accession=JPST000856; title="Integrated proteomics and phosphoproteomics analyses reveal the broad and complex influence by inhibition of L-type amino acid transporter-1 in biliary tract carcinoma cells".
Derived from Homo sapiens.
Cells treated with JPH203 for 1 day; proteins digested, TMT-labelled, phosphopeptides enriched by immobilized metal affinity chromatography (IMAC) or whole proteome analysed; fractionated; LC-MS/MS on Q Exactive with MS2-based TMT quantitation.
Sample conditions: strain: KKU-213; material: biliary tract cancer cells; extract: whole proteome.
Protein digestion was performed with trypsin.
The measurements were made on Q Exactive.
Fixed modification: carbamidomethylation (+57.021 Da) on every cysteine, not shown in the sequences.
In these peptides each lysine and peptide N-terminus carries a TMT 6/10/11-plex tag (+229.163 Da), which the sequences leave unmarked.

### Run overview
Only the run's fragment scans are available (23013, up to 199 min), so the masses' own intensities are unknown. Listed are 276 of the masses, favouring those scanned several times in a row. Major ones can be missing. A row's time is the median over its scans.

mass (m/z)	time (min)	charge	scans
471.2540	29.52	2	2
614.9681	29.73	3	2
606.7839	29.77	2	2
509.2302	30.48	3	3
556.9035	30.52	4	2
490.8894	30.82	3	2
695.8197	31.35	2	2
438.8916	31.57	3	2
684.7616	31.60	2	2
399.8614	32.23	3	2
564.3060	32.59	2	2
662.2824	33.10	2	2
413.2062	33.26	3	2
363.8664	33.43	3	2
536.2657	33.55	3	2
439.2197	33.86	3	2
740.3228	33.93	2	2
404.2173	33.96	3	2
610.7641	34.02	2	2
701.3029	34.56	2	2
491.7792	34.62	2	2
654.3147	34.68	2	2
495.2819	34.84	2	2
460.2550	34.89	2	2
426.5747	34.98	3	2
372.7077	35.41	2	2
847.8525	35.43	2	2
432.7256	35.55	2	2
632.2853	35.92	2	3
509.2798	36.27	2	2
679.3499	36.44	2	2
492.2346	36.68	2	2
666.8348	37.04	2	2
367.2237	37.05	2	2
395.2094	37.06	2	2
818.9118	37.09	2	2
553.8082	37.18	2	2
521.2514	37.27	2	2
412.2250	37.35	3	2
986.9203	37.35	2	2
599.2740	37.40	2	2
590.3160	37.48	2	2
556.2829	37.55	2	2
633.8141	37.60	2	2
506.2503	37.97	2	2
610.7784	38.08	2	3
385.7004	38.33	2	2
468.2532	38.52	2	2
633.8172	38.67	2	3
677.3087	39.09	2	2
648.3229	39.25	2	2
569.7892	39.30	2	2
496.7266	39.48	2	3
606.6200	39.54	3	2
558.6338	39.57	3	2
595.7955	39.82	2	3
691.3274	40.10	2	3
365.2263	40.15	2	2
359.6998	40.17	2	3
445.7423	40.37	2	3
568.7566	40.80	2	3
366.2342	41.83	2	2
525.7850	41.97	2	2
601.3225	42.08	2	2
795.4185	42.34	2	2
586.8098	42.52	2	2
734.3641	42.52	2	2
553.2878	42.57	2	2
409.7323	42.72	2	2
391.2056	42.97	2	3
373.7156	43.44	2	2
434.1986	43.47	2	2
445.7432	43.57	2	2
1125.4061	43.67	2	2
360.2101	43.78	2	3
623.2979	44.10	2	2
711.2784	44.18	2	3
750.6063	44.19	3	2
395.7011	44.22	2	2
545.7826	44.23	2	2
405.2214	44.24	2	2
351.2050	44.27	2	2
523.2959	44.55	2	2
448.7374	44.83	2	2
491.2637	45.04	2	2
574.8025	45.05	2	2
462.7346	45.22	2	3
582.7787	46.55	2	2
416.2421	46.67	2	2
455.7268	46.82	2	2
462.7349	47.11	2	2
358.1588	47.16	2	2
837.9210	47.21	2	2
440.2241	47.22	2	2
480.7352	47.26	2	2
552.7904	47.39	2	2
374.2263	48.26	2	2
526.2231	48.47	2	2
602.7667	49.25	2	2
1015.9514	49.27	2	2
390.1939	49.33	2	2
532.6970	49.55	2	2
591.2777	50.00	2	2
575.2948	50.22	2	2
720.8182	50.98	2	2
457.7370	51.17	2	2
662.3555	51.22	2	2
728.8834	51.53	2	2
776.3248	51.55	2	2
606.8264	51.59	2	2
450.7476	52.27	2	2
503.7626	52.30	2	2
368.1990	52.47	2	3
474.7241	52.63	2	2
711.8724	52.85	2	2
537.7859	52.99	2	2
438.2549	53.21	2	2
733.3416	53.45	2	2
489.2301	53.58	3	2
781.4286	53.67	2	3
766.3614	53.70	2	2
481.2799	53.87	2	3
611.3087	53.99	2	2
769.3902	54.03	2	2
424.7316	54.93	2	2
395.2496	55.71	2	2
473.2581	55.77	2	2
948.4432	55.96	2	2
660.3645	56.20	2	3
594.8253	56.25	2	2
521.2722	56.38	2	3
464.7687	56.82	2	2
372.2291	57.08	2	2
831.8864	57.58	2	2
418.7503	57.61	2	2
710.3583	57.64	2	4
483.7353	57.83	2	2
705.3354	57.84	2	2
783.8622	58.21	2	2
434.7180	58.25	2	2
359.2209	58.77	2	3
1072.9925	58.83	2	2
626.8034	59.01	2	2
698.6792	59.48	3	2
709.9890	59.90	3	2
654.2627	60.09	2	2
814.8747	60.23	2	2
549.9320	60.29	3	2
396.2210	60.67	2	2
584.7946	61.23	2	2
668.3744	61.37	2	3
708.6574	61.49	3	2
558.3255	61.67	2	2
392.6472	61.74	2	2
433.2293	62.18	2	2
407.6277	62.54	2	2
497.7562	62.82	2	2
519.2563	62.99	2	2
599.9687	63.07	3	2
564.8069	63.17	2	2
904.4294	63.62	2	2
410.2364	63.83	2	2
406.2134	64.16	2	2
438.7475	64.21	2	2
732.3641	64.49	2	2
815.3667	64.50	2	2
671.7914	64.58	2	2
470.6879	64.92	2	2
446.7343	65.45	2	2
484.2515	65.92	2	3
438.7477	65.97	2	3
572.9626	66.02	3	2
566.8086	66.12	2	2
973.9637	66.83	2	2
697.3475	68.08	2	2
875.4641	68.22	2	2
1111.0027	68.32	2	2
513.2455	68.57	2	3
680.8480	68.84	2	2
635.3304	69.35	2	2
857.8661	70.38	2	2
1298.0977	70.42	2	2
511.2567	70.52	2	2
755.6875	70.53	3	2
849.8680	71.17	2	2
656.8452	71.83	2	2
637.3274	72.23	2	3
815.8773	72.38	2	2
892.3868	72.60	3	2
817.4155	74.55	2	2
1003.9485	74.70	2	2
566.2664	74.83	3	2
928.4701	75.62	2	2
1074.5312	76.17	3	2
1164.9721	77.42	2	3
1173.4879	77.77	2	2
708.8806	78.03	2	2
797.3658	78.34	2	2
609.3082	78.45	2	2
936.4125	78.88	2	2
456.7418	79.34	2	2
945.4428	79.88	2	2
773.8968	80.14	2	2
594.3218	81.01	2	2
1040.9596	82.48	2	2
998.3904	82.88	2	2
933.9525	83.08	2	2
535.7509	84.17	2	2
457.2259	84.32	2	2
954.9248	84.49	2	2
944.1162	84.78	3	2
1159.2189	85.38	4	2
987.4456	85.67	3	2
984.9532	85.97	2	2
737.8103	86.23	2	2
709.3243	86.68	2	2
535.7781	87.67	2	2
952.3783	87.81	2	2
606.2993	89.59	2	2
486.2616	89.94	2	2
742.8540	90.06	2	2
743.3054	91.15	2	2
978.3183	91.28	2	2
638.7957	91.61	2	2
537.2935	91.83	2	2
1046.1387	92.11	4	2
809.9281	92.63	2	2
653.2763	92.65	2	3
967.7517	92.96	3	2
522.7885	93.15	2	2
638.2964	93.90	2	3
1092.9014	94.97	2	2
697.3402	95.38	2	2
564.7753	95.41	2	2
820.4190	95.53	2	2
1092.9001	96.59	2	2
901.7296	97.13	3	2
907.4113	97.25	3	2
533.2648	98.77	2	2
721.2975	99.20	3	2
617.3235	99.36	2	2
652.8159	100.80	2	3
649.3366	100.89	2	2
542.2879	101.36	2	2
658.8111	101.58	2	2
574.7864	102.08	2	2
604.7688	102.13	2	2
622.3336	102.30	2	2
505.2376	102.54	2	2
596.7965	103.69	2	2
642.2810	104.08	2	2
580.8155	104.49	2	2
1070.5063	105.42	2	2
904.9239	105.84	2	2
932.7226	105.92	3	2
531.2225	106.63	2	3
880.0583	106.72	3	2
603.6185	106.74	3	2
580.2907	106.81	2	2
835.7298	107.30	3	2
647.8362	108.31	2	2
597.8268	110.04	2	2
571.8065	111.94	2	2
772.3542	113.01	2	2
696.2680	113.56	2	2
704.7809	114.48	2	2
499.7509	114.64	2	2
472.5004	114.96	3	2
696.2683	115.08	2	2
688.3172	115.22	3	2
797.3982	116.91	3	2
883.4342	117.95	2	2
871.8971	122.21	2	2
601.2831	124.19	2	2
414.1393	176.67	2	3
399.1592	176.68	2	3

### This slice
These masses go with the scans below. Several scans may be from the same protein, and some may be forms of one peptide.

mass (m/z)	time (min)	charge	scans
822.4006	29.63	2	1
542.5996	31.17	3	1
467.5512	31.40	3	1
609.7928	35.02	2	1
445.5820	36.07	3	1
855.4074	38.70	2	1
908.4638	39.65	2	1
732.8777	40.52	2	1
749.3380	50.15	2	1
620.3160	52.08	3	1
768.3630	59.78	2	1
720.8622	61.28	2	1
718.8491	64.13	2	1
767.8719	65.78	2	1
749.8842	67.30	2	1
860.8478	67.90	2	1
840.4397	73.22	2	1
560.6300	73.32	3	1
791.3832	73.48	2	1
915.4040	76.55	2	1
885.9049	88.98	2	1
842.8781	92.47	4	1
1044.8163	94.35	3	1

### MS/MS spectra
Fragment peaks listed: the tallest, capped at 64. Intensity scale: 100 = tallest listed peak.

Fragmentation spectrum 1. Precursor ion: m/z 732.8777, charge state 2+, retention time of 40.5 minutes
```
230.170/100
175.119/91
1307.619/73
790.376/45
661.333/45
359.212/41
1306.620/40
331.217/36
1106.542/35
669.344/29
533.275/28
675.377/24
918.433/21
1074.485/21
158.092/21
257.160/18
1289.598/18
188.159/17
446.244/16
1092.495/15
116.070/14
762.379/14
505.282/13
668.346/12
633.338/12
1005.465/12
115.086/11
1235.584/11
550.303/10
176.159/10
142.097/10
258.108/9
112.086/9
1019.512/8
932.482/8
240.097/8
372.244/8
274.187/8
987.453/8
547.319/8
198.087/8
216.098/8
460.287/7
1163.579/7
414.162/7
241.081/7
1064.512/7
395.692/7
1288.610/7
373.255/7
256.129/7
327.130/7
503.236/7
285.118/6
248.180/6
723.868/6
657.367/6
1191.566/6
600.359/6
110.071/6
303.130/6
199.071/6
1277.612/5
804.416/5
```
Interpretation: ESSQEQSSVVR (99%)
From: Kallikrein-6 (KLK6, Q92876)
Explained peaks:
ion	m/z
whole tag	230.170
y1	175.119
b5	790.376
b4	661.333
b1	359.212
a1	331.217
y10	1106.542
b3	533.275
y6	675.377
b6	918.433
b8-H2O	1074.485
y1-NH3	158.092
y2-NH3	257.160
b2	446.244
b8	1092.495
a5	762.379
a3	505.282
a4	633.338
b7	1005.465
int(QE)	258.108
R-NH3 immonium	112.086
y9	1019.512
y8	932.482
int(QE-H2O)	240.097
y2	274.187
b7-H2O	987.453
y5	547.319
int(SQ-H2O)	198.087
int(SQ)	216.098
y4	460.287
a9	1163.579
y3	373.255
int(SSQ-H2O)	285.118
precursor-H2O²⁺	723.868
y6-H2O	657.367
b9	1191.566
int(SSQ)	303.130
y7	804.416

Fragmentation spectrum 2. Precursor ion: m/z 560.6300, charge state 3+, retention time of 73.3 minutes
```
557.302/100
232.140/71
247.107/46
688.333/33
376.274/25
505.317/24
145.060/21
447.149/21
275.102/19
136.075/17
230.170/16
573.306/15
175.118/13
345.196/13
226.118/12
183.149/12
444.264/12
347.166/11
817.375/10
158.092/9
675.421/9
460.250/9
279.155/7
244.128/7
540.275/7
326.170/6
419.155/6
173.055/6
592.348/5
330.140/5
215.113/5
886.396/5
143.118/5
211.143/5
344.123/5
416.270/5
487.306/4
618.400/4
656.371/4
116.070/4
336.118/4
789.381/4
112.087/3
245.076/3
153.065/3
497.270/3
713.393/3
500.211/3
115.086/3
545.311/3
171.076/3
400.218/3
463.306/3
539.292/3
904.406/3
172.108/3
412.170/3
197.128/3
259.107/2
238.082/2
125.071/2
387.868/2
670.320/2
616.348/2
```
Interpretation: DVEDESTGLEK (99%)
From: Serpin B5 (SERPINB5, P36952)
Explained peaks:
ion	m/z
b4	688.333
y1	376.274
y2	505.317
whole tag	230.170
b3	573.306
b1	345.196
b2	444.264
b5	817.375
y4	675.421
b6-H2O	886.396
a2	416.270
y2-H2O	487.306
y3	618.400
a5	789.381
a3	545.311
b6	904.406
b4-H2O	670.320

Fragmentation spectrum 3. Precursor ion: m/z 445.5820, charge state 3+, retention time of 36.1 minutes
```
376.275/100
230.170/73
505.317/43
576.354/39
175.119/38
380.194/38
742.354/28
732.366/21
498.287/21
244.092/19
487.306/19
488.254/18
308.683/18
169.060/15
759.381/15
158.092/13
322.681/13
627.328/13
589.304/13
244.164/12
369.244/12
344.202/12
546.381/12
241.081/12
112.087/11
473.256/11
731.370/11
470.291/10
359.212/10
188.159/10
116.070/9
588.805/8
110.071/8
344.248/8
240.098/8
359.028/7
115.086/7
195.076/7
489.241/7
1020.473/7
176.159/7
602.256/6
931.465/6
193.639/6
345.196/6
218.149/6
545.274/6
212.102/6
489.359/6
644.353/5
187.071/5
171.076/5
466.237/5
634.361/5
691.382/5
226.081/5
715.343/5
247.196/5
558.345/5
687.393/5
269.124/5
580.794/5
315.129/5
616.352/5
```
Interpretation: REEDAEK (99%)
From: Splicing factor U2AF 35 kDa subunit (U2AF1, Q01081)
Explained peaks:
ion	m/z
y1	376.275
whole tag	230.170
y2	505.317
y3	576.354
b4²⁺	380.194
b4-NH3	742.354
b2-NH3	498.287
y2-H2O	487.306
b4	759.381
b3²⁺	322.681
b3-NH3	627.328
R-NH3 immonium	112.087
b1²⁺	193.639
b3	644.353
int(DA)	187.071
y4	691.382
y3-H2O	558.345

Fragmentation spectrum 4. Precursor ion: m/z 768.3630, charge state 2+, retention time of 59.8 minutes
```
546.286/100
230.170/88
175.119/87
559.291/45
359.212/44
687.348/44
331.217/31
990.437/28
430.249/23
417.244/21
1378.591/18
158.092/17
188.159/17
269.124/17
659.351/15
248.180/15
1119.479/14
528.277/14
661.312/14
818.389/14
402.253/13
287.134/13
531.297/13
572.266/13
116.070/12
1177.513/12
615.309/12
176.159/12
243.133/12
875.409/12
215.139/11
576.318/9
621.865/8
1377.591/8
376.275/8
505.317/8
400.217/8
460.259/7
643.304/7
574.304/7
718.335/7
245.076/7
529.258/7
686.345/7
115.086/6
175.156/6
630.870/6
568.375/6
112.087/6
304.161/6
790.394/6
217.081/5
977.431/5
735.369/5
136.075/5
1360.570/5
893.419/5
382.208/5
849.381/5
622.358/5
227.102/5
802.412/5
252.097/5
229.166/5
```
Interpretation: EAEQMGN[Deamidated]ELER (99%)
From: Nuclear mitotic apparatus protein 1 (NUMA1, Q14980)
Explained peaks:
ion	m/z
y4	546.286
whole tag	230.170
y1	175.119
b3	559.291
b1	359.212
b4	687.348
a1	331.217
b7	990.437
b2	430.249
y3	417.244
y1-NH3	158.092
a4	659.351
b8	1119.479
y4-H2O	528.277
y5	661.312
b5	818.389
a2	402.253
y2-NH3	287.134
a3	531.297
y10	1177.513
int(EL)	243.133
b6	875.409
int(EL-CO)	215.139
y3-NH3	400.217
y5-H2O	643.304
y6	718.335
int(N[Deamidated]E)	245.076
y4-NH3	529.258
R-NH3 immonium	112.087
y2	304.161
a5	790.394
int(N[Deamidated]E-CO)	217.081
y8	977.431
y7	849.381

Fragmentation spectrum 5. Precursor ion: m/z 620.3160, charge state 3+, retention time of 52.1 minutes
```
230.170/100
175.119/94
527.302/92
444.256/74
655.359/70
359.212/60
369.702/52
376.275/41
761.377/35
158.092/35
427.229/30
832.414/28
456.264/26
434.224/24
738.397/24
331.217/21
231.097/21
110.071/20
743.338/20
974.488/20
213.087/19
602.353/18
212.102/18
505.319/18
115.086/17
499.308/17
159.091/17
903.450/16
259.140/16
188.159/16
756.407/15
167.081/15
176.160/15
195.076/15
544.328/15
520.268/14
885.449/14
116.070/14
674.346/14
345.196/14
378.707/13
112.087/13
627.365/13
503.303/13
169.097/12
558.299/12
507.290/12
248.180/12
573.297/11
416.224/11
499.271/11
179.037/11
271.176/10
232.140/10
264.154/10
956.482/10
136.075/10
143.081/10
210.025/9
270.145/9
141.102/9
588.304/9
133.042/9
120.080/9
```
Interpretation: EPAQTEAAASTEPATR (99%)
From: ATP-dependent RNA helicase DDX51 (DDX51, Q8N8A6)
Explained peaks:
ion	m/z
whole tag	230.170
y1	175.119
b3	527.302
y4	444.256
b4	655.359
b1	359.212
y7	761.377
y1-NH3	158.092
y4-NH3	427.229
y8	832.414
b2	456.264
b5-H2O	738.397
a1	331.217
int(TE)	231.097
y10	974.488
int(TE-H2O)	213.087
int(AA-CO)	115.086
a3	499.308
y9	903.450
y2-NH3	259.140
b5	756.407
b6	885.449
y6	674.346
R-NH3 immonium	112.087
a4	627.365
int(PA)	169.097
y5	573.297
b7	956.482
int(AA)	143.081
int(PAT)	270.145
int(PA-CO)	141.102

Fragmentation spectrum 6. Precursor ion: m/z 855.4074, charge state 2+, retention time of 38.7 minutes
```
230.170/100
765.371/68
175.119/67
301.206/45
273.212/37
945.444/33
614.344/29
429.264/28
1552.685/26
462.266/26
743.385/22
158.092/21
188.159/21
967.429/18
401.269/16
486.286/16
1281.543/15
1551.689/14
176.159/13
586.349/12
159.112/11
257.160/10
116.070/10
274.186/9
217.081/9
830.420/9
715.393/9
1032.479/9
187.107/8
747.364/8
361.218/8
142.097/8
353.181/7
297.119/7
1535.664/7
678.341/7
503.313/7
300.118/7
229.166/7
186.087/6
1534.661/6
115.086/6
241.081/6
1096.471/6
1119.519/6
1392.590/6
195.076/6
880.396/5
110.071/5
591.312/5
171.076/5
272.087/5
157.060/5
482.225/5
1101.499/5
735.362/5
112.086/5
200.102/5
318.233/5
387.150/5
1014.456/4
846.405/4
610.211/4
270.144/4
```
Interpretation: AQGQESDSSETSVR (99%)
From: Histone-lysine N-methyltransferase 2A (KMT2A, Q03164)
Explained peaks:
ion	m/z
whole tag	230.170
y7	765.371
y1	175.119
b1	301.206
a1	273.212
b7	945.444
b4	614.344
b2	429.264
y4	462.266
b5	743.385
y1-NH3	158.092
y9	967.429
a2	401.269
b3	486.286
y12	1281.543
a4	586.349
int(SV-CO)	159.112
y2-NH3	257.160
y2	274.186
int(ES)	217.081
b6	830.420
a5	715.393
b8	1032.479
int(SV)	187.107
y7-H2O	747.364
y3	361.218
y6	678.341
int(QG)	186.087
y10	1096.471
y13-NH3	1392.590
y8	880.396
y5	591.312
b9-H2O	1101.499
R-NH3 immonium	112.086
precursor-H2O²⁺	846.405

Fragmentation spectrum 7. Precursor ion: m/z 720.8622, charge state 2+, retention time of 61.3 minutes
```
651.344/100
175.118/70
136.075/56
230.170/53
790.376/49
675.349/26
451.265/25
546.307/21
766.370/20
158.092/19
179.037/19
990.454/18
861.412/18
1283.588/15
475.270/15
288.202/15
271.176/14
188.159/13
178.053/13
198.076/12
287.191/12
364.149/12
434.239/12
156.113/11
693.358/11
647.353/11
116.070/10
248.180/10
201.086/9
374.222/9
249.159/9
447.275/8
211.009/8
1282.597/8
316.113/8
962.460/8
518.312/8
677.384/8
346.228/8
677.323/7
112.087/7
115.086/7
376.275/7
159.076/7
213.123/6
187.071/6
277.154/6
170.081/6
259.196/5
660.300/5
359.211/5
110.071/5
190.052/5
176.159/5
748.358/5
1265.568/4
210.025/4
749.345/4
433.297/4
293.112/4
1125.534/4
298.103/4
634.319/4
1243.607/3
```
Interpretation: GSTAEN[Deamidated]AEYLR (99%)
From: Epidermal growth factor receptor (EGFR, P00533)
Explained peaks:
ion	m/z
y5	651.344
y1	175.118
Y immonium	136.075
whole tag	230.170
b6	790.376
b5	675.349
y3	451.265
b4	546.307
y6	766.370
y1-NH3	158.092
b8	990.454
b7	861.412
b3	475.270
y2	288.202
y2-NH3	271.176
b1	287.191
int(AEY)	364.149
y3-NH3	434.239
a5	647.353
int(AE)	201.086
b2	374.222
int(YL-CO)	249.159
a3	447.275
int(AEN[Deamidated])	316.113
a8	962.460
a4	518.312
a2	346.228
R-NH3 immonium	112.087
int(N[Deamidated]A-CO)	159.076
int(N[Deamidated]A)	187.071
int(YL)	277.154
a1	259.196
y6-H2O	748.358
y6-NH3	749.345
int(EY)	293.112
int(AEN[Deamidated]-H2O)	298.103
y5-NH3	634.319

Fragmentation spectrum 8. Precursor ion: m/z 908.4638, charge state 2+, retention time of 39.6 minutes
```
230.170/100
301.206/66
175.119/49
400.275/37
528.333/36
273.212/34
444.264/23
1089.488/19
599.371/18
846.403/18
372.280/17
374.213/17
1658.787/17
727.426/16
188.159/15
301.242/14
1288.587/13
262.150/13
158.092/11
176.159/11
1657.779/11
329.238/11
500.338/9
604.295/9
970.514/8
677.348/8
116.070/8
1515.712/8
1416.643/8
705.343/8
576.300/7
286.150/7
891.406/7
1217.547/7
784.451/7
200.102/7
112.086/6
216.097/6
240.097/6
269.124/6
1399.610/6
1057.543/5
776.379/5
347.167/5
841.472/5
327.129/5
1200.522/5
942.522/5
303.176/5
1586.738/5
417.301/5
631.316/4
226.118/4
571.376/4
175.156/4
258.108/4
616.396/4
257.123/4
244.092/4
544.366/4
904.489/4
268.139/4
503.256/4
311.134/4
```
Interpretation: AVQAQGGESQQEAQR (99%)
From: Nuclear mitotic apparatus protein 1 (NUMA1, Q14980)
Explained peaks:
ion	m/z
whole tag	230.170
b1	301.206
y1	175.119
b2	400.275
b3	528.333
a1	273.212
y10	1089.488
b4	599.371
y7	846.403
a2	372.280
y3	374.213
b5	727.426
y12	1288.587
y1-NH3	158.092
a3	500.338
b8	970.514
y14	1515.712
y13	1416.643
y2-NH3	286.150
y11	1217.547
b6	784.451
int(QA)	200.102
R-NH3 immonium	112.086
int(SQ)	216.097
int(QE-H2O)	240.097
y13-NH3	1399.610
b9	1057.543
b7	841.472
y11-NH3	1200.522
a8	942.522
y2	303.176
y5	631.316
a4	571.376
int(QE)	258.108
int(QQ)	257.123
int(GGE)	244.092
y4	503.256

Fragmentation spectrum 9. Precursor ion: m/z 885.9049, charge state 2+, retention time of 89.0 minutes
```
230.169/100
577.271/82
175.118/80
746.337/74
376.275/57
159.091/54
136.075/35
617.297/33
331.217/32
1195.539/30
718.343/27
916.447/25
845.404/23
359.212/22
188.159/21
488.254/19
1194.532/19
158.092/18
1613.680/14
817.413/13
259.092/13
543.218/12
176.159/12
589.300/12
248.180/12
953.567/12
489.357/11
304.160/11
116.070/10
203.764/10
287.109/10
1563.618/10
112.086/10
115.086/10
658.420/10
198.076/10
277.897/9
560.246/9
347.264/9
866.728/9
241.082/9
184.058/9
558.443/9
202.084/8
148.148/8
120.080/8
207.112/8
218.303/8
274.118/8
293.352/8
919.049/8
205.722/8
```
Interpretation: EEEEVAYDWSER (99%)
From: Dystonin (DST, Q03001)
Explained peaks:
ion	m/z
whole tag	230.169
y4	577.271
y1	175.118
b4	746.337
W immonium	159.091
Y immonium	136.075
b3	617.297
a1	331.217
a4	718.343
b6	916.447
b5	845.404
b1	359.212
b2	488.254
b8	1194.532
y1-NH3	158.092
a5	817.413
int(EE)	259.092
a3	589.300
y2	304.160
R-NH3 immonium	112.086
y4-NH3	560.246
int(EE-H2O)	241.082
int(WS)	274.118

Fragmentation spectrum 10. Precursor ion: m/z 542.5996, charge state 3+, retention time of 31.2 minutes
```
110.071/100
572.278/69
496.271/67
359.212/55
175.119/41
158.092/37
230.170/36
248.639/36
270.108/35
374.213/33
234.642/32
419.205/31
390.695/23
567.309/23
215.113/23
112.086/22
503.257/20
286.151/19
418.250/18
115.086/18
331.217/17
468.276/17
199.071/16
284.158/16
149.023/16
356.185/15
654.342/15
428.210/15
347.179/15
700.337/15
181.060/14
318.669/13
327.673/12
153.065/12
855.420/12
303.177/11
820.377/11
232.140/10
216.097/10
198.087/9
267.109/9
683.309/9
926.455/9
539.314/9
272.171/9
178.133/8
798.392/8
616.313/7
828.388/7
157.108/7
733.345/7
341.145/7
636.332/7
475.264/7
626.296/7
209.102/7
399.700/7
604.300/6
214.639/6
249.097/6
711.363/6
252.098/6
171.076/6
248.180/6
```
Interpretation: EHASGSGAQS[Dehydrated]EAAGR (90%)
From: Nuclear mitotic apparatus protein 1 (NUMA1, Q14980)
Explained peaks:
ion	m/z
H immonium	110.071
y6	572.278
b2	496.271
b1	359.212
y1	175.119
y1-NH3	158.092
whole tag	230.170
b2²⁺	248.639
int(S[Dehydrated]EA)	270.108
y4	374.213
b7-H2O²⁺	419.205
b6-H2O²⁺	390.695
b3	567.309
y2-NH3	215.113
R-NH3 immonium	112.086
y5	503.257
y3-NH3	286.151
a1	331.217
a2	468.276
int(S[Dehydrated]E)	199.071
b3²⁺	284.158
b5²⁺	356.185
b4	654.342
b7²⁺	428.210
b5-H2O²⁺	347.179
y7	700.337
int(S[Dehydrated]E-H2O)	181.060
b4-H2O²⁺	318.669
b4²⁺	327.673
b7	855.420
y3	303.177
y2	232.140
int(ASG)	216.097
int(QS[Dehydrated])	198.087
y7-NH3	683.309
b8	926.455
a3	539.314
b6	798.392
y9	828.388
y1-H2O	157.108
int(S[Dehydrated]EAA)	341.145
b4-H2O	636.332
int(HA)	209.102
b6²⁺	399.700
b5	711.363
int(S[Dehydrated]EA-H2O)	252.098
int(S[Dehydrated]E-CO)	171.076

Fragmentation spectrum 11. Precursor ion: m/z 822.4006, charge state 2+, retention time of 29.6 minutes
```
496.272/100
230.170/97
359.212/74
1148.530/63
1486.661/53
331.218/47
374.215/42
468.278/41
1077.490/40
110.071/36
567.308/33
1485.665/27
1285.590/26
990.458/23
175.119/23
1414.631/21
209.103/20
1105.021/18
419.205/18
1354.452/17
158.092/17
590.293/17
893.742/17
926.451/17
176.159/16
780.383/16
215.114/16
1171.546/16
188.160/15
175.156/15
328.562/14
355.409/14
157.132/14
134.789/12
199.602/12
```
Against scan 10, the neutral mass is about 18.01 Da heavier. The peaks in common include that scan's b1, b2, b3, b8, y1 and y4. Shifted by that mass: that scan's y6 to 590.293.
Interpretation: EHASGSGAQSEAAGR (99%)
From: Nuclear mitotic apparatus protein 1 (NUMA1, Q14980)
Explained peaks:
ion	m/z
b2	496.272
whole tag	230.170
b1	359.212
y13	1148.530
a1	331.218
y4	374.215
a2	468.278
y12	1077.490
H immonium	110.071
b3	567.308
y14	1285.590
y11	990.458
y1	175.119
int(HA)	209.103
b7-H2O²⁺	419.205
y1-NH3	158.092
y6	590.293
b8	926.451
b6-H2O	780.383
y2-NH3	215.114

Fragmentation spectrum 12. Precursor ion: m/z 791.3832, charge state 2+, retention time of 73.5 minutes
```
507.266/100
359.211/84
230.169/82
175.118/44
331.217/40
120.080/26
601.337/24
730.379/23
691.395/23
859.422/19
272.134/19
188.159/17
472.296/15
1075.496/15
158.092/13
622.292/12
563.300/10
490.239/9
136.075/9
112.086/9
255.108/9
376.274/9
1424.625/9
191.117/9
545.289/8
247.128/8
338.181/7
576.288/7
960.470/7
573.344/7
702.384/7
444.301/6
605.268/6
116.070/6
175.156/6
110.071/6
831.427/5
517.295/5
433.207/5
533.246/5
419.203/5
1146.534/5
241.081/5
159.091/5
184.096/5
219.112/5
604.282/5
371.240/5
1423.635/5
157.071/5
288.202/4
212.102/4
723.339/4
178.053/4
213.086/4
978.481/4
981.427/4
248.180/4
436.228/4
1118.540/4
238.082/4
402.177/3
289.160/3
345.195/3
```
Interpretation: ELEEETN[Deamidated]AFNR (99%)
From: Septin-8 (SEPTIN8, Q92599)
Explained peaks:
ion	m/z
y4	507.266
b1	359.211
whole tag	230.169
y1	175.118
a1	331.217
F immonium	120.080
b3	601.337
b4	730.379
b5	859.422
y2-NH3	272.134
b2	472.296
b7	1075.496
y1-NH3	158.092
y5	622.292
y4-NH3	490.239
R-NH3 immonium	112.086
int(AF-CO)	191.117
b6	960.470
a3	573.344
a4	702.384
a2	444.301
y5-NH3	605.268
a5	831.427
y3-NH3	419.203
b8	1146.534
int(AF)	219.112
y6	723.339
y8	981.427
y3	436.228
a8	1118.540
y2	289.160

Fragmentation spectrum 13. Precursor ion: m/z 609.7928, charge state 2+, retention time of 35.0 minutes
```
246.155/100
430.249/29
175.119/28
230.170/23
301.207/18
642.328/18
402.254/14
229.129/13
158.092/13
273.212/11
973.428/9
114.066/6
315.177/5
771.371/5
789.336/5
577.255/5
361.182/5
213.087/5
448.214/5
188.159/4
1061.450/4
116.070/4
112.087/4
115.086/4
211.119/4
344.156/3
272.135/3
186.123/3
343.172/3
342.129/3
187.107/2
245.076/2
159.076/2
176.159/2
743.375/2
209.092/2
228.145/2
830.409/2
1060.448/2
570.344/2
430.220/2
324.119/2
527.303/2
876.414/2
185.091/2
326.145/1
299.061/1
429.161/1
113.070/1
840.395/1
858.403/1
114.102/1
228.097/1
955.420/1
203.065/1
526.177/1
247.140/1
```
Interpretation: AEPDESN[Deamidated]AR (99%)
From: Ubiquitin-conjugating enzyme E2 N (UBE2N, P61088) (or a close relative)
Explained peaks:
ion	m/z
y2	246.155
b2	430.249
y1	175.119
whole tag	230.170
b1	301.207
b4	642.328
a2	402.254
y2-NH3	229.129
y1-NH3	158.092
a1	273.212
b7	973.428
b5	771.371
y7	789.336
y5	577.255
y3	361.182
int(PD)	213.087
y4	448.214
R-NH3 immonium	112.087
y3-NH3	344.156
y3-H2O	343.172
int(EPD)	342.129
int(DE)	245.076
a5	743.375
y2-H2O	228.145
a6	830.409
int(EPD-H2O)	324.119
b3	527.303
int(PD-CO)	185.091
int(PDES)	429.161
b6-H2O	840.395
b6	858.403
b7-H2O	955.420
int(SN[Deamidated])	203.065

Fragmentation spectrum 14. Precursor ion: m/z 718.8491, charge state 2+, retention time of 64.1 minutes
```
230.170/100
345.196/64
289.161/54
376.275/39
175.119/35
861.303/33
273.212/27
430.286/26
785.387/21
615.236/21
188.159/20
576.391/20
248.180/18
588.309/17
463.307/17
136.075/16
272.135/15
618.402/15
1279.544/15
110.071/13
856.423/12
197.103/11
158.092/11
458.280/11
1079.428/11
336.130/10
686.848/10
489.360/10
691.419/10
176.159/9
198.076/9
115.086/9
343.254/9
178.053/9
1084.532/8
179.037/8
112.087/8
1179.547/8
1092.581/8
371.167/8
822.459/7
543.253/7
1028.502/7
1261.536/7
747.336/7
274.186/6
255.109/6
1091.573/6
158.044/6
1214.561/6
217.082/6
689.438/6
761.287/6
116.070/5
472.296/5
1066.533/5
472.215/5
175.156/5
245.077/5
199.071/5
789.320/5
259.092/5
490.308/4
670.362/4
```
Interpretation: DIM[Oxidation]EDAIDNR (99%)
From: Syntaxin-binding protein 3 (STXBP3, O00186)
Explained peaks:
ion	m/z
whole tag	230.170
b1	345.196
y2	289.161
y1	175.119
a2	430.286
b5-CH4SO	785.387
y5	588.309
y2-NH3	272.135
b6-CH4SO	856.423
y1-NH3	158.092
b2	458.280
precursor-CH4SO²⁺	686.848
b8-CH4SO	1084.532
R-NH3 immonium	112.087
y9-CH4SO	1028.502
b4-CH4SO	670.362

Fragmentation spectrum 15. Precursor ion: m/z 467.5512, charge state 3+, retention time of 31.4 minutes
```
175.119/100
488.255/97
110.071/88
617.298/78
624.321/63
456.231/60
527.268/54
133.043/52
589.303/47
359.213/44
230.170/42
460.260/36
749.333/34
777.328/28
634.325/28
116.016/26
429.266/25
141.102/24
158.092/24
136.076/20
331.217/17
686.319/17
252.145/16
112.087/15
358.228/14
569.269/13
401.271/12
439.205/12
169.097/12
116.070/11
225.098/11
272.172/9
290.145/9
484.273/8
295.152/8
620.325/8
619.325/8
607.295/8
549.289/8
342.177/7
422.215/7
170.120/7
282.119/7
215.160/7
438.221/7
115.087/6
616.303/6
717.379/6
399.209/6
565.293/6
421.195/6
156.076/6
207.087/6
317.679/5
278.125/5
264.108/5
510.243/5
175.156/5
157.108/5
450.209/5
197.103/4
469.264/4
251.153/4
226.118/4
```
Interpretation: EEECPAGSHR (99%)
From: Tumor necrosis factor receptor superfamily member 10D (TNFRSF10D, Q9UBN6)
Explained peaks:
ion	m/z
y1	175.119
b2	488.255
H immonium	110.071
b3	617.298
y6	624.321
y4	456.231
y5	527.268
C(cam) immonium	133.043
a3	589.303
b1	359.213
whole tag	230.170
a2	460.260
a4	749.333
b4	777.328
int(PA-CO)	141.102
y1-NH3	158.092
a1	331.217
R-NH3 immonium	112.087
y4-NH3	439.205
int(PA)	169.097
int(SH)	225.098
y2-NH3	295.152
y6-NH3	607.295
int(GSH)	282.119
y4-H2O	438.221
y3	399.209
int(SH-H2O)	207.087
int(GSH-H2O)	264.108
y5-NH3	510.243
y1-H2O	157.108
int(PAGSH)	450.209
int(SH-CO)	197.103
int(PAG)	226.118

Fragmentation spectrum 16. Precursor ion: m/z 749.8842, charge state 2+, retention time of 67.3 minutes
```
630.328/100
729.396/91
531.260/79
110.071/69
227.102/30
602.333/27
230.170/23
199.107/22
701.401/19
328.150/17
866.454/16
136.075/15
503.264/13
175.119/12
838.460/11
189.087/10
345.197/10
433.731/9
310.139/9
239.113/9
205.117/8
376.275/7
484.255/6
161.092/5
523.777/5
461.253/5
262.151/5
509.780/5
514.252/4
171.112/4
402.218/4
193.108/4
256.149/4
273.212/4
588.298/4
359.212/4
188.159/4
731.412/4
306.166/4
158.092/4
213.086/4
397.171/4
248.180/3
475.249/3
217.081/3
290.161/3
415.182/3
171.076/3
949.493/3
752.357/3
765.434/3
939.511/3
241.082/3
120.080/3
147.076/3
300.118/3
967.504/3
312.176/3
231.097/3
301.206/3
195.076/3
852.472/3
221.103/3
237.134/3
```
Interpretation: N[Deamidated]GEVVHTPETSV (99%)
From: Monocarboxylate transporter 4 (SLC16A3, O15427)
Explained peaks:
ion	m/z
b4	630.328
b5	729.396
b3	531.260
H immonium	110.071
int(PE)	227.102
a4	602.333
whole tag	230.170
int(TP)	199.107
a5	701.401
int(TPE)	328.150
b6	866.454
a3	503.264
a6	838.460
int(TS)	189.087
b1	345.197
b6²⁺	433.731
int(TPE-H2O)	310.139
int(HT)	239.113
y2	205.117
b7²⁺	484.255
int(TS-CO)	161.092
b8-H2O²⁺	523.777
y5-H2O	514.252
int(TP-CO)	171.112
b2	402.218
b9-H2O²⁺	588.298
y3	306.166
int(ET-H2O)	213.086
b7-H2O²⁺	475.249
int(PETS)	415.182
int(TS-H2O)	171.076
b7-H2O	949.493
y7-H2O	752.357
a7	939.511
b7	967.504
int(ET)	231.097
int(HT-H2O)	221.103
int(VH)	237.134

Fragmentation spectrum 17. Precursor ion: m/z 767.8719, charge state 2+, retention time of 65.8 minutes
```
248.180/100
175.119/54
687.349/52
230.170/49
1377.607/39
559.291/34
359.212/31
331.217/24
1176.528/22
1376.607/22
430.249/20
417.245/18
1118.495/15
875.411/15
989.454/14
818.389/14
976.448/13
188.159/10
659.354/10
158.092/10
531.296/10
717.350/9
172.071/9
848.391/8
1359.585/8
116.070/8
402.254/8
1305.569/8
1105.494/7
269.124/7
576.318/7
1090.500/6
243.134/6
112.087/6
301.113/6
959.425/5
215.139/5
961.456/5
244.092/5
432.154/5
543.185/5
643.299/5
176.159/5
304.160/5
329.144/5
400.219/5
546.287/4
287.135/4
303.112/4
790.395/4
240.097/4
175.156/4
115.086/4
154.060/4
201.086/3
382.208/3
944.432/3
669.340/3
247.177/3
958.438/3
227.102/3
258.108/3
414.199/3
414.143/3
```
Compared with scan 4, this peptide measures about 0.98 Da lighter. Shared peaks include that scan's b3, b4, b5, b6, y1, y2, y3 and y4. Shifted by that mass: scan 4's b7 to 989.454, b8 to 1118.495, y6 to 717.350, y7 to 848.391, y8 to 976.448.
Interpretation: EAEQMGNELER (99%)
From: Nuclear mitotic apparatus protein 1 (NUMA1, Q14980)
Explained peaks:
ion	m/z
y1	175.119
b4	687.349
whole tag	230.170
b3	559.291
b1	359.212
a1	331.217
y10	1176.528
b2	430.249
y3	417.245
b8	1118.495
b6	875.411
b7	989.454
b5	818.389
y8	976.448
a4	659.354
y1-NH3	158.092
a3	531.296
y6	717.350
int(GN)	172.071
y7	848.391
a2	402.254
y9	1105.494
a8	1090.500
int(EL)	243.134
R-NH3 immonium	112.087
int(GNE)	301.113
y8-NH3	959.425
int(EL-CO)	215.139
a7	961.456
int(NE)	244.092
int(MGNE)	432.154
y5-NH3	643.299
y2	304.160
int(AEQ)	329.144
y3-NH3	400.219
y4	546.287
y2-NH3	287.135
int(MGN)	303.112
a5	790.395
int(EQ-H2O)	240.097
int(AE)	201.086
b4-H2O	669.340
y8-H2O	958.438
int(EQ)	258.108
int(GNEL)	414.199

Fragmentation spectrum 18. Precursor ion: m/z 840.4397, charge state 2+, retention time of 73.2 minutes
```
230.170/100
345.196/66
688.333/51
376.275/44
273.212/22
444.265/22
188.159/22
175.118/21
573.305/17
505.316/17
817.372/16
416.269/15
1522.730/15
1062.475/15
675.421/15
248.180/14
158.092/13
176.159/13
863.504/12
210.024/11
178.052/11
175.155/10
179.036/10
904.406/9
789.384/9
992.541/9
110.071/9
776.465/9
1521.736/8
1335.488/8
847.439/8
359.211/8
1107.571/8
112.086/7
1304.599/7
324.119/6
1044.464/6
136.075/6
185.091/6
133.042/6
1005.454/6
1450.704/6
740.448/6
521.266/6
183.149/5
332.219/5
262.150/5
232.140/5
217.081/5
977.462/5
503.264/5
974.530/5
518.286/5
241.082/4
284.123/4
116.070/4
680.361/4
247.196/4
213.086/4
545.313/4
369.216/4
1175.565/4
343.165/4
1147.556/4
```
The same neutral mass as scan 2, in a different charge state and at about the same time. Recurring here: scan 2's b2, b3, b4, b5, b6, y1, y2 and y4.
Interpretation: DVEDESTGLEK (99%)
From: Serpin B5 (SERPINB5, P36952)
Explained peaks:
ion	m/z
whole tag	230.170
b1	345.196
b4	688.333
y1	376.275
b2	444.265
b3	573.305
y2	505.316
b5	817.372
a2	416.269
b8	1062.475
y4	675.421
y6	863.504
b6	904.406
a5	789.384
y7	992.541
y5	776.465
y8	1107.571
b10	1304.599
b8-H2O	1044.464
b7	1005.454
int(ES)	217.081
a7	977.462
y7-H2O	974.530
a3	545.313
b9	1175.565

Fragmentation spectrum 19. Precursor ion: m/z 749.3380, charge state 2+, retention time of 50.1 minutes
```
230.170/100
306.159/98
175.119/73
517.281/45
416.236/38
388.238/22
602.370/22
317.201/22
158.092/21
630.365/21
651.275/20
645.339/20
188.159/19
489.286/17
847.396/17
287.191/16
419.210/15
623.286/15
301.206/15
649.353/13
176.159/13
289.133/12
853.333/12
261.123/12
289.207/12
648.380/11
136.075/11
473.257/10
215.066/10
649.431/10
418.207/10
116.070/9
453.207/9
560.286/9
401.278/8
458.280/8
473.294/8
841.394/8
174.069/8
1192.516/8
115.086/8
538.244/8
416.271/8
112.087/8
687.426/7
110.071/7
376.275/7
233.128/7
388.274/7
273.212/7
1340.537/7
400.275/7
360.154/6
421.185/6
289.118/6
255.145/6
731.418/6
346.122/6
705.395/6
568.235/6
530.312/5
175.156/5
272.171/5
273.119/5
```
Interpretation: SVGGDSDTEDMR (99%)
From: Protein TASOR (TASOR, Q9UK61)
Explained peaks:
ion	m/z
whole tag	230.170
y2	306.159
y1	175.119
b1	317.201
y1-NH3	158.092
y5	651.275
b5	645.339
b7	847.396
y2-NH3	289.133
y7	853.333
a1	289.207
b3	473.294
b10	1192.516
b2	416.271
R-NH3 immonium	112.087
a2	388.274
y3	421.185
int(DTE)	346.122
b4	530.312

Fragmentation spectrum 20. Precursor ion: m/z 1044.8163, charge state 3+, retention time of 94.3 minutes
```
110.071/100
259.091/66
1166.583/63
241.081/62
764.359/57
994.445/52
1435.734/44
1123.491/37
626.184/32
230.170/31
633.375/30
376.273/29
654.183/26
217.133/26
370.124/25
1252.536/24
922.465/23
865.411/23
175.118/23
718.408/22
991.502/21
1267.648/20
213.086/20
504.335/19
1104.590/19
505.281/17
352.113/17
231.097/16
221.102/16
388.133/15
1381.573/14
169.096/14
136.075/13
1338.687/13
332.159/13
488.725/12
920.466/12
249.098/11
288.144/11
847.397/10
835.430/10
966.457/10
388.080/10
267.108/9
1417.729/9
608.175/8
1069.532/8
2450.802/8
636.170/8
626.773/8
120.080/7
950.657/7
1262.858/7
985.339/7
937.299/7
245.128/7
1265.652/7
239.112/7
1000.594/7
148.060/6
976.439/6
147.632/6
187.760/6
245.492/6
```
Interpretation: SSTSGDTEEEEEEEVVPFSSDEQK (99%)
From: Zinc finger protein 185 (ZNF185, O15231)
Explained peaks:
ion	m/z
y8	1166.583
b6	764.359
b8	994.445
b9	1123.491
whole tag	230.170
y3	633.375
y1	376.273
int(EEE-H2O)	370.124
b10	1252.536
y6	922.465
b7	865.411
y2	504.335
b3	505.281
int(EEE)	388.133
b11	1381.573
int(PFS)	332.159
b7-H2O	847.397
y5	835.430
a8	966.457
y7	1069.532
F immonium	120.080
y9	1265.652
b8-H2O	976.439

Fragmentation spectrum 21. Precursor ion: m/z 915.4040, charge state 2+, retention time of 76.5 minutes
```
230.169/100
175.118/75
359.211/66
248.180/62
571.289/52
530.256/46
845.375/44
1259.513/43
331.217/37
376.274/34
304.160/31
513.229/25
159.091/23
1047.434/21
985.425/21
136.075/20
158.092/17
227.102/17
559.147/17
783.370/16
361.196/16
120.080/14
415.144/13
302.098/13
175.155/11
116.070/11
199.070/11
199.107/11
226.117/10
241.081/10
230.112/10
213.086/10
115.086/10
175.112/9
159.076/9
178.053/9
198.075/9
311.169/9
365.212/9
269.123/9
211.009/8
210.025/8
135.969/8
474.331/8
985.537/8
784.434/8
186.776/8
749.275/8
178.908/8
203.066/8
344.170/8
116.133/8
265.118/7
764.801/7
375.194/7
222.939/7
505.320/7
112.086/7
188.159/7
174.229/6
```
Interpretation: EPDPDSDWEPEER (99%)
From: Neugrin (NGRN, Q9NPE2)
Explained peaks:
ion	m/z
whole tag	230.169
y1	175.118
b1	359.211
b3	571.289
y4	530.256
y6	845.375
y10	1259.513
a1	331.217
y2	304.160
y4-NH3	513.229
W immonium	159.091
y8	1047.434
b7	985.425
y1-NH3	158.092
int(EP)	227.102
b5	783.370
int(DPDS)	415.144
int(EP-CO)	199.107
int(PD)	213.086
int(DS)	203.066
R-NH3 immonium	112.086

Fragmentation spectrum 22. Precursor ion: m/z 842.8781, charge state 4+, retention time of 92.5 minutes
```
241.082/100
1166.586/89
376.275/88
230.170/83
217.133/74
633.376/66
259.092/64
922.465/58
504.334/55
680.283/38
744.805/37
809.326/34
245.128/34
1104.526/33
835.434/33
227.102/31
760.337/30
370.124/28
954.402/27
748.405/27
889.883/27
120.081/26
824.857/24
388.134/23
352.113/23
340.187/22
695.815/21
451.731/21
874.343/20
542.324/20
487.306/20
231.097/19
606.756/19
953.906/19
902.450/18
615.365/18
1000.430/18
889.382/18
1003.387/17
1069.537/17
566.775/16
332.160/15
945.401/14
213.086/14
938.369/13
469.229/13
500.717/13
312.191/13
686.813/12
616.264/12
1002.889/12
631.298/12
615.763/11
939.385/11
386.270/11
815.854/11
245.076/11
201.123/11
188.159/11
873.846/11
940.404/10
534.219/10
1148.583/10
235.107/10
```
Interpretation: RSSTS[Phospho]GDTEEEEEEEVVPFSSDEQK (35%); RSS[Phospho]TSGDTEEEEEEEVVPFSSDEQK (25%); RS[Phospho]STSGDTEEEEEEEVVPFSSDEQK (20%); RSST[Phospho]SGDTEEEEEEEVVPFSSDEQK (15%)
Same sequence; the site is what is uncertain.
From: Zinc finger protein 185 (ZNF185, O15231)
Explained peaks (top candidate):
ion	m/z
int(EE-H2O)	241.082
y8	1166.586
y1	376.275
whole tag	230.170
int(PF-CO)	217.133
y3	633.376
int(EE)	259.092
y6	922.465
y2	504.334
b10²⁺	680.283
b11²⁺	744.805
b12²⁺	809.326
int(PF)	245.128
y5	835.434
b12-H3PO4²⁺	760.337
int(EEE-H2O)	370.124
b15-H3PO4²⁺ isotope	954.402
y4	748.405
b14-H3PO4²⁺ isotope	889.883
F immonium	120.081
b13-H3PO4²⁺	824.857
int(EEE)	388.134
b11-H3PO4²⁺	695.815
b7-H3PO4²⁺	451.731
b13²⁺ isotope	874.343
b3-H2O	542.324
y2-NH3	487.306
int(TE)	231.097
b9-H2O²⁺	606.756
b15-H3PO4²⁺	953.906
b7-H3PO4	902.450
y3-H2O	615.365
b7	1000.430
b14-H3PO4²⁺	889.382
b15²⁺ isotope	1003.387
y7	1069.537
b9-H3PO4²⁺	566.775
int(PFS)	332.160
int(TE-H2O)	213.086
b14²⁺	938.369
b7²⁺	500.717
b9²⁺ isotope	616.264
b15²⁺	1002.889
b10-H3PO4²⁺	631.298
b9²⁺	615.763
b1	386.270
int(DE)	245.076
b13²⁺	873.846
int(PFSSD)	534.219
y8-H2O	1148.583
int(FS)	235.107

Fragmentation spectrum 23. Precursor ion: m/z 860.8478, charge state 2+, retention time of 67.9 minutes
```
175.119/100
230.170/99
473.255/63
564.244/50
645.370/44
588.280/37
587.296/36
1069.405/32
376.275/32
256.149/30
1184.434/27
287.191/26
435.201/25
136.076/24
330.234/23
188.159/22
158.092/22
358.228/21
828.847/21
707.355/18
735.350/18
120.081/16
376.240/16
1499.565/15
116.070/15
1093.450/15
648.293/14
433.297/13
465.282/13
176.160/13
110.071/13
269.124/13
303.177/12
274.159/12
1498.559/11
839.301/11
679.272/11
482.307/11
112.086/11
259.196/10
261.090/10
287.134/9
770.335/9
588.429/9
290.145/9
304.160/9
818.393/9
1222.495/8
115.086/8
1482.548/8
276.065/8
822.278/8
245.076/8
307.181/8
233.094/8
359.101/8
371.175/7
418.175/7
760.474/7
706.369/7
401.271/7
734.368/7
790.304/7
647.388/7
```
Interpretation: GAN[Deamidated]DFM[Oxidation]CDEMER (99%)
From: T-complex protein 1 subunit alpha (TCP1, P17987)
Explained peaks:
ion	m/z
y1	175.119
whole tag	230.170
b3	473.255
y4	564.244
b4	588.280
y8-CH4SO	1069.405
y9-CH4SO	1184.434
b1	287.191
y3	435.201
a2	330.234
y1-NH3	158.092
b2	358.228
precursor-CH4SO²⁺	828.847
a5	707.355
b5	735.350
F immonium	120.081
b8-CH4SO	1093.450
y6	839.301
y5	679.272
R-NH3 immonium	112.086
a1	259.196
y2-NH3	287.134
y2	304.160
y6-NH3	822.278
y3-NH3	418.175

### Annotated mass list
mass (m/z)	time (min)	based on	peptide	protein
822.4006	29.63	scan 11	EHASGSGAQSEAAGR	NUMA1
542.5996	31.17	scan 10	EHASGSGAQS[Dehydrated]EAAGR	NUMA1
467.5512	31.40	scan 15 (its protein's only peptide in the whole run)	EEECPAGSHR	TNFRSF10D (rests on one peptide)
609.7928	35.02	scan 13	AEPDESN[Deamidated]AR	UBE2N (or a close relative)
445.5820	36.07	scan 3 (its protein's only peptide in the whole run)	REEDAEK	U2AF1 (rests on one peptide)
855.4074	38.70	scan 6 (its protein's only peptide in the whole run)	AQGQESDSSETSVR	KMT2A (rests on one peptide)
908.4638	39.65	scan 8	AVQAQGGESQQEAQR	NUMA1
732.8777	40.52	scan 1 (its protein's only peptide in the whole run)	ESSQEQSSVVR	KLK6 (rests on one peptide)
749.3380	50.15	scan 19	SVGGDSDTEDMR	TASOR
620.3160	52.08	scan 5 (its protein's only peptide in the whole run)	EPAQTEAAASTEPATR	DDX51 (rests on one peptide)
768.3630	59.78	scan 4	EAEQMGN[Deamidated]ELER	NUMA1
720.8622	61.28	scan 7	GSTAEN[Deamidated]AEYLR	EGFR
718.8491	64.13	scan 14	DIM[Oxidation]EDAIDNR	STXBP3
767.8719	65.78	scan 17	EAEQMGNELER	NUMA1
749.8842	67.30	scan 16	N[Deamidated]GEVVHTPETSV	SLC16A3
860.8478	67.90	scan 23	GAN[Deamidated]DFM[Oxidation]CDEMER	TCP1
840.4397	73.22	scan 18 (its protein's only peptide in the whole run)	DVEDESTGLEK	SERPINB5 (rests on one peptide)
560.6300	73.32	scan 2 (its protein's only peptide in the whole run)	DVEDESTGLEK	SERPINB5 (rests on one peptide)
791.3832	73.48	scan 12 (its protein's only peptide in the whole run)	ELEEETN[Deamidated]AFNR	SEPTIN8 (rests on one peptide)
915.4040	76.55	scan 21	EPDPDSDWEPEER	NGRN
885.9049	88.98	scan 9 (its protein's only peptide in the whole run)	EEEEVAYDWSER	DST (rests on one peptide)
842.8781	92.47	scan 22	RSSTS[Phospho]GDTEEEEEEEVVPFSSDEQK (site uncertain)	ZNF185
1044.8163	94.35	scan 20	SSTSGDTEEEEEEEVVPFSSDEQK	ZNF185

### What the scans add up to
- Scans 4, 8, 10, 11 and 17: 3 peptides of Nuclear mitotic apparatus protein 1 (NUMA1, Q14980). These scans cover residues 973-983, 1100-1114 and 1574-1588 of its 2115 residues.
- Scans 20 and 22: 2 peptides of Zinc finger protein 185 (ZNF185, O15231). These scans cover residues 151-175 of its 689 residues.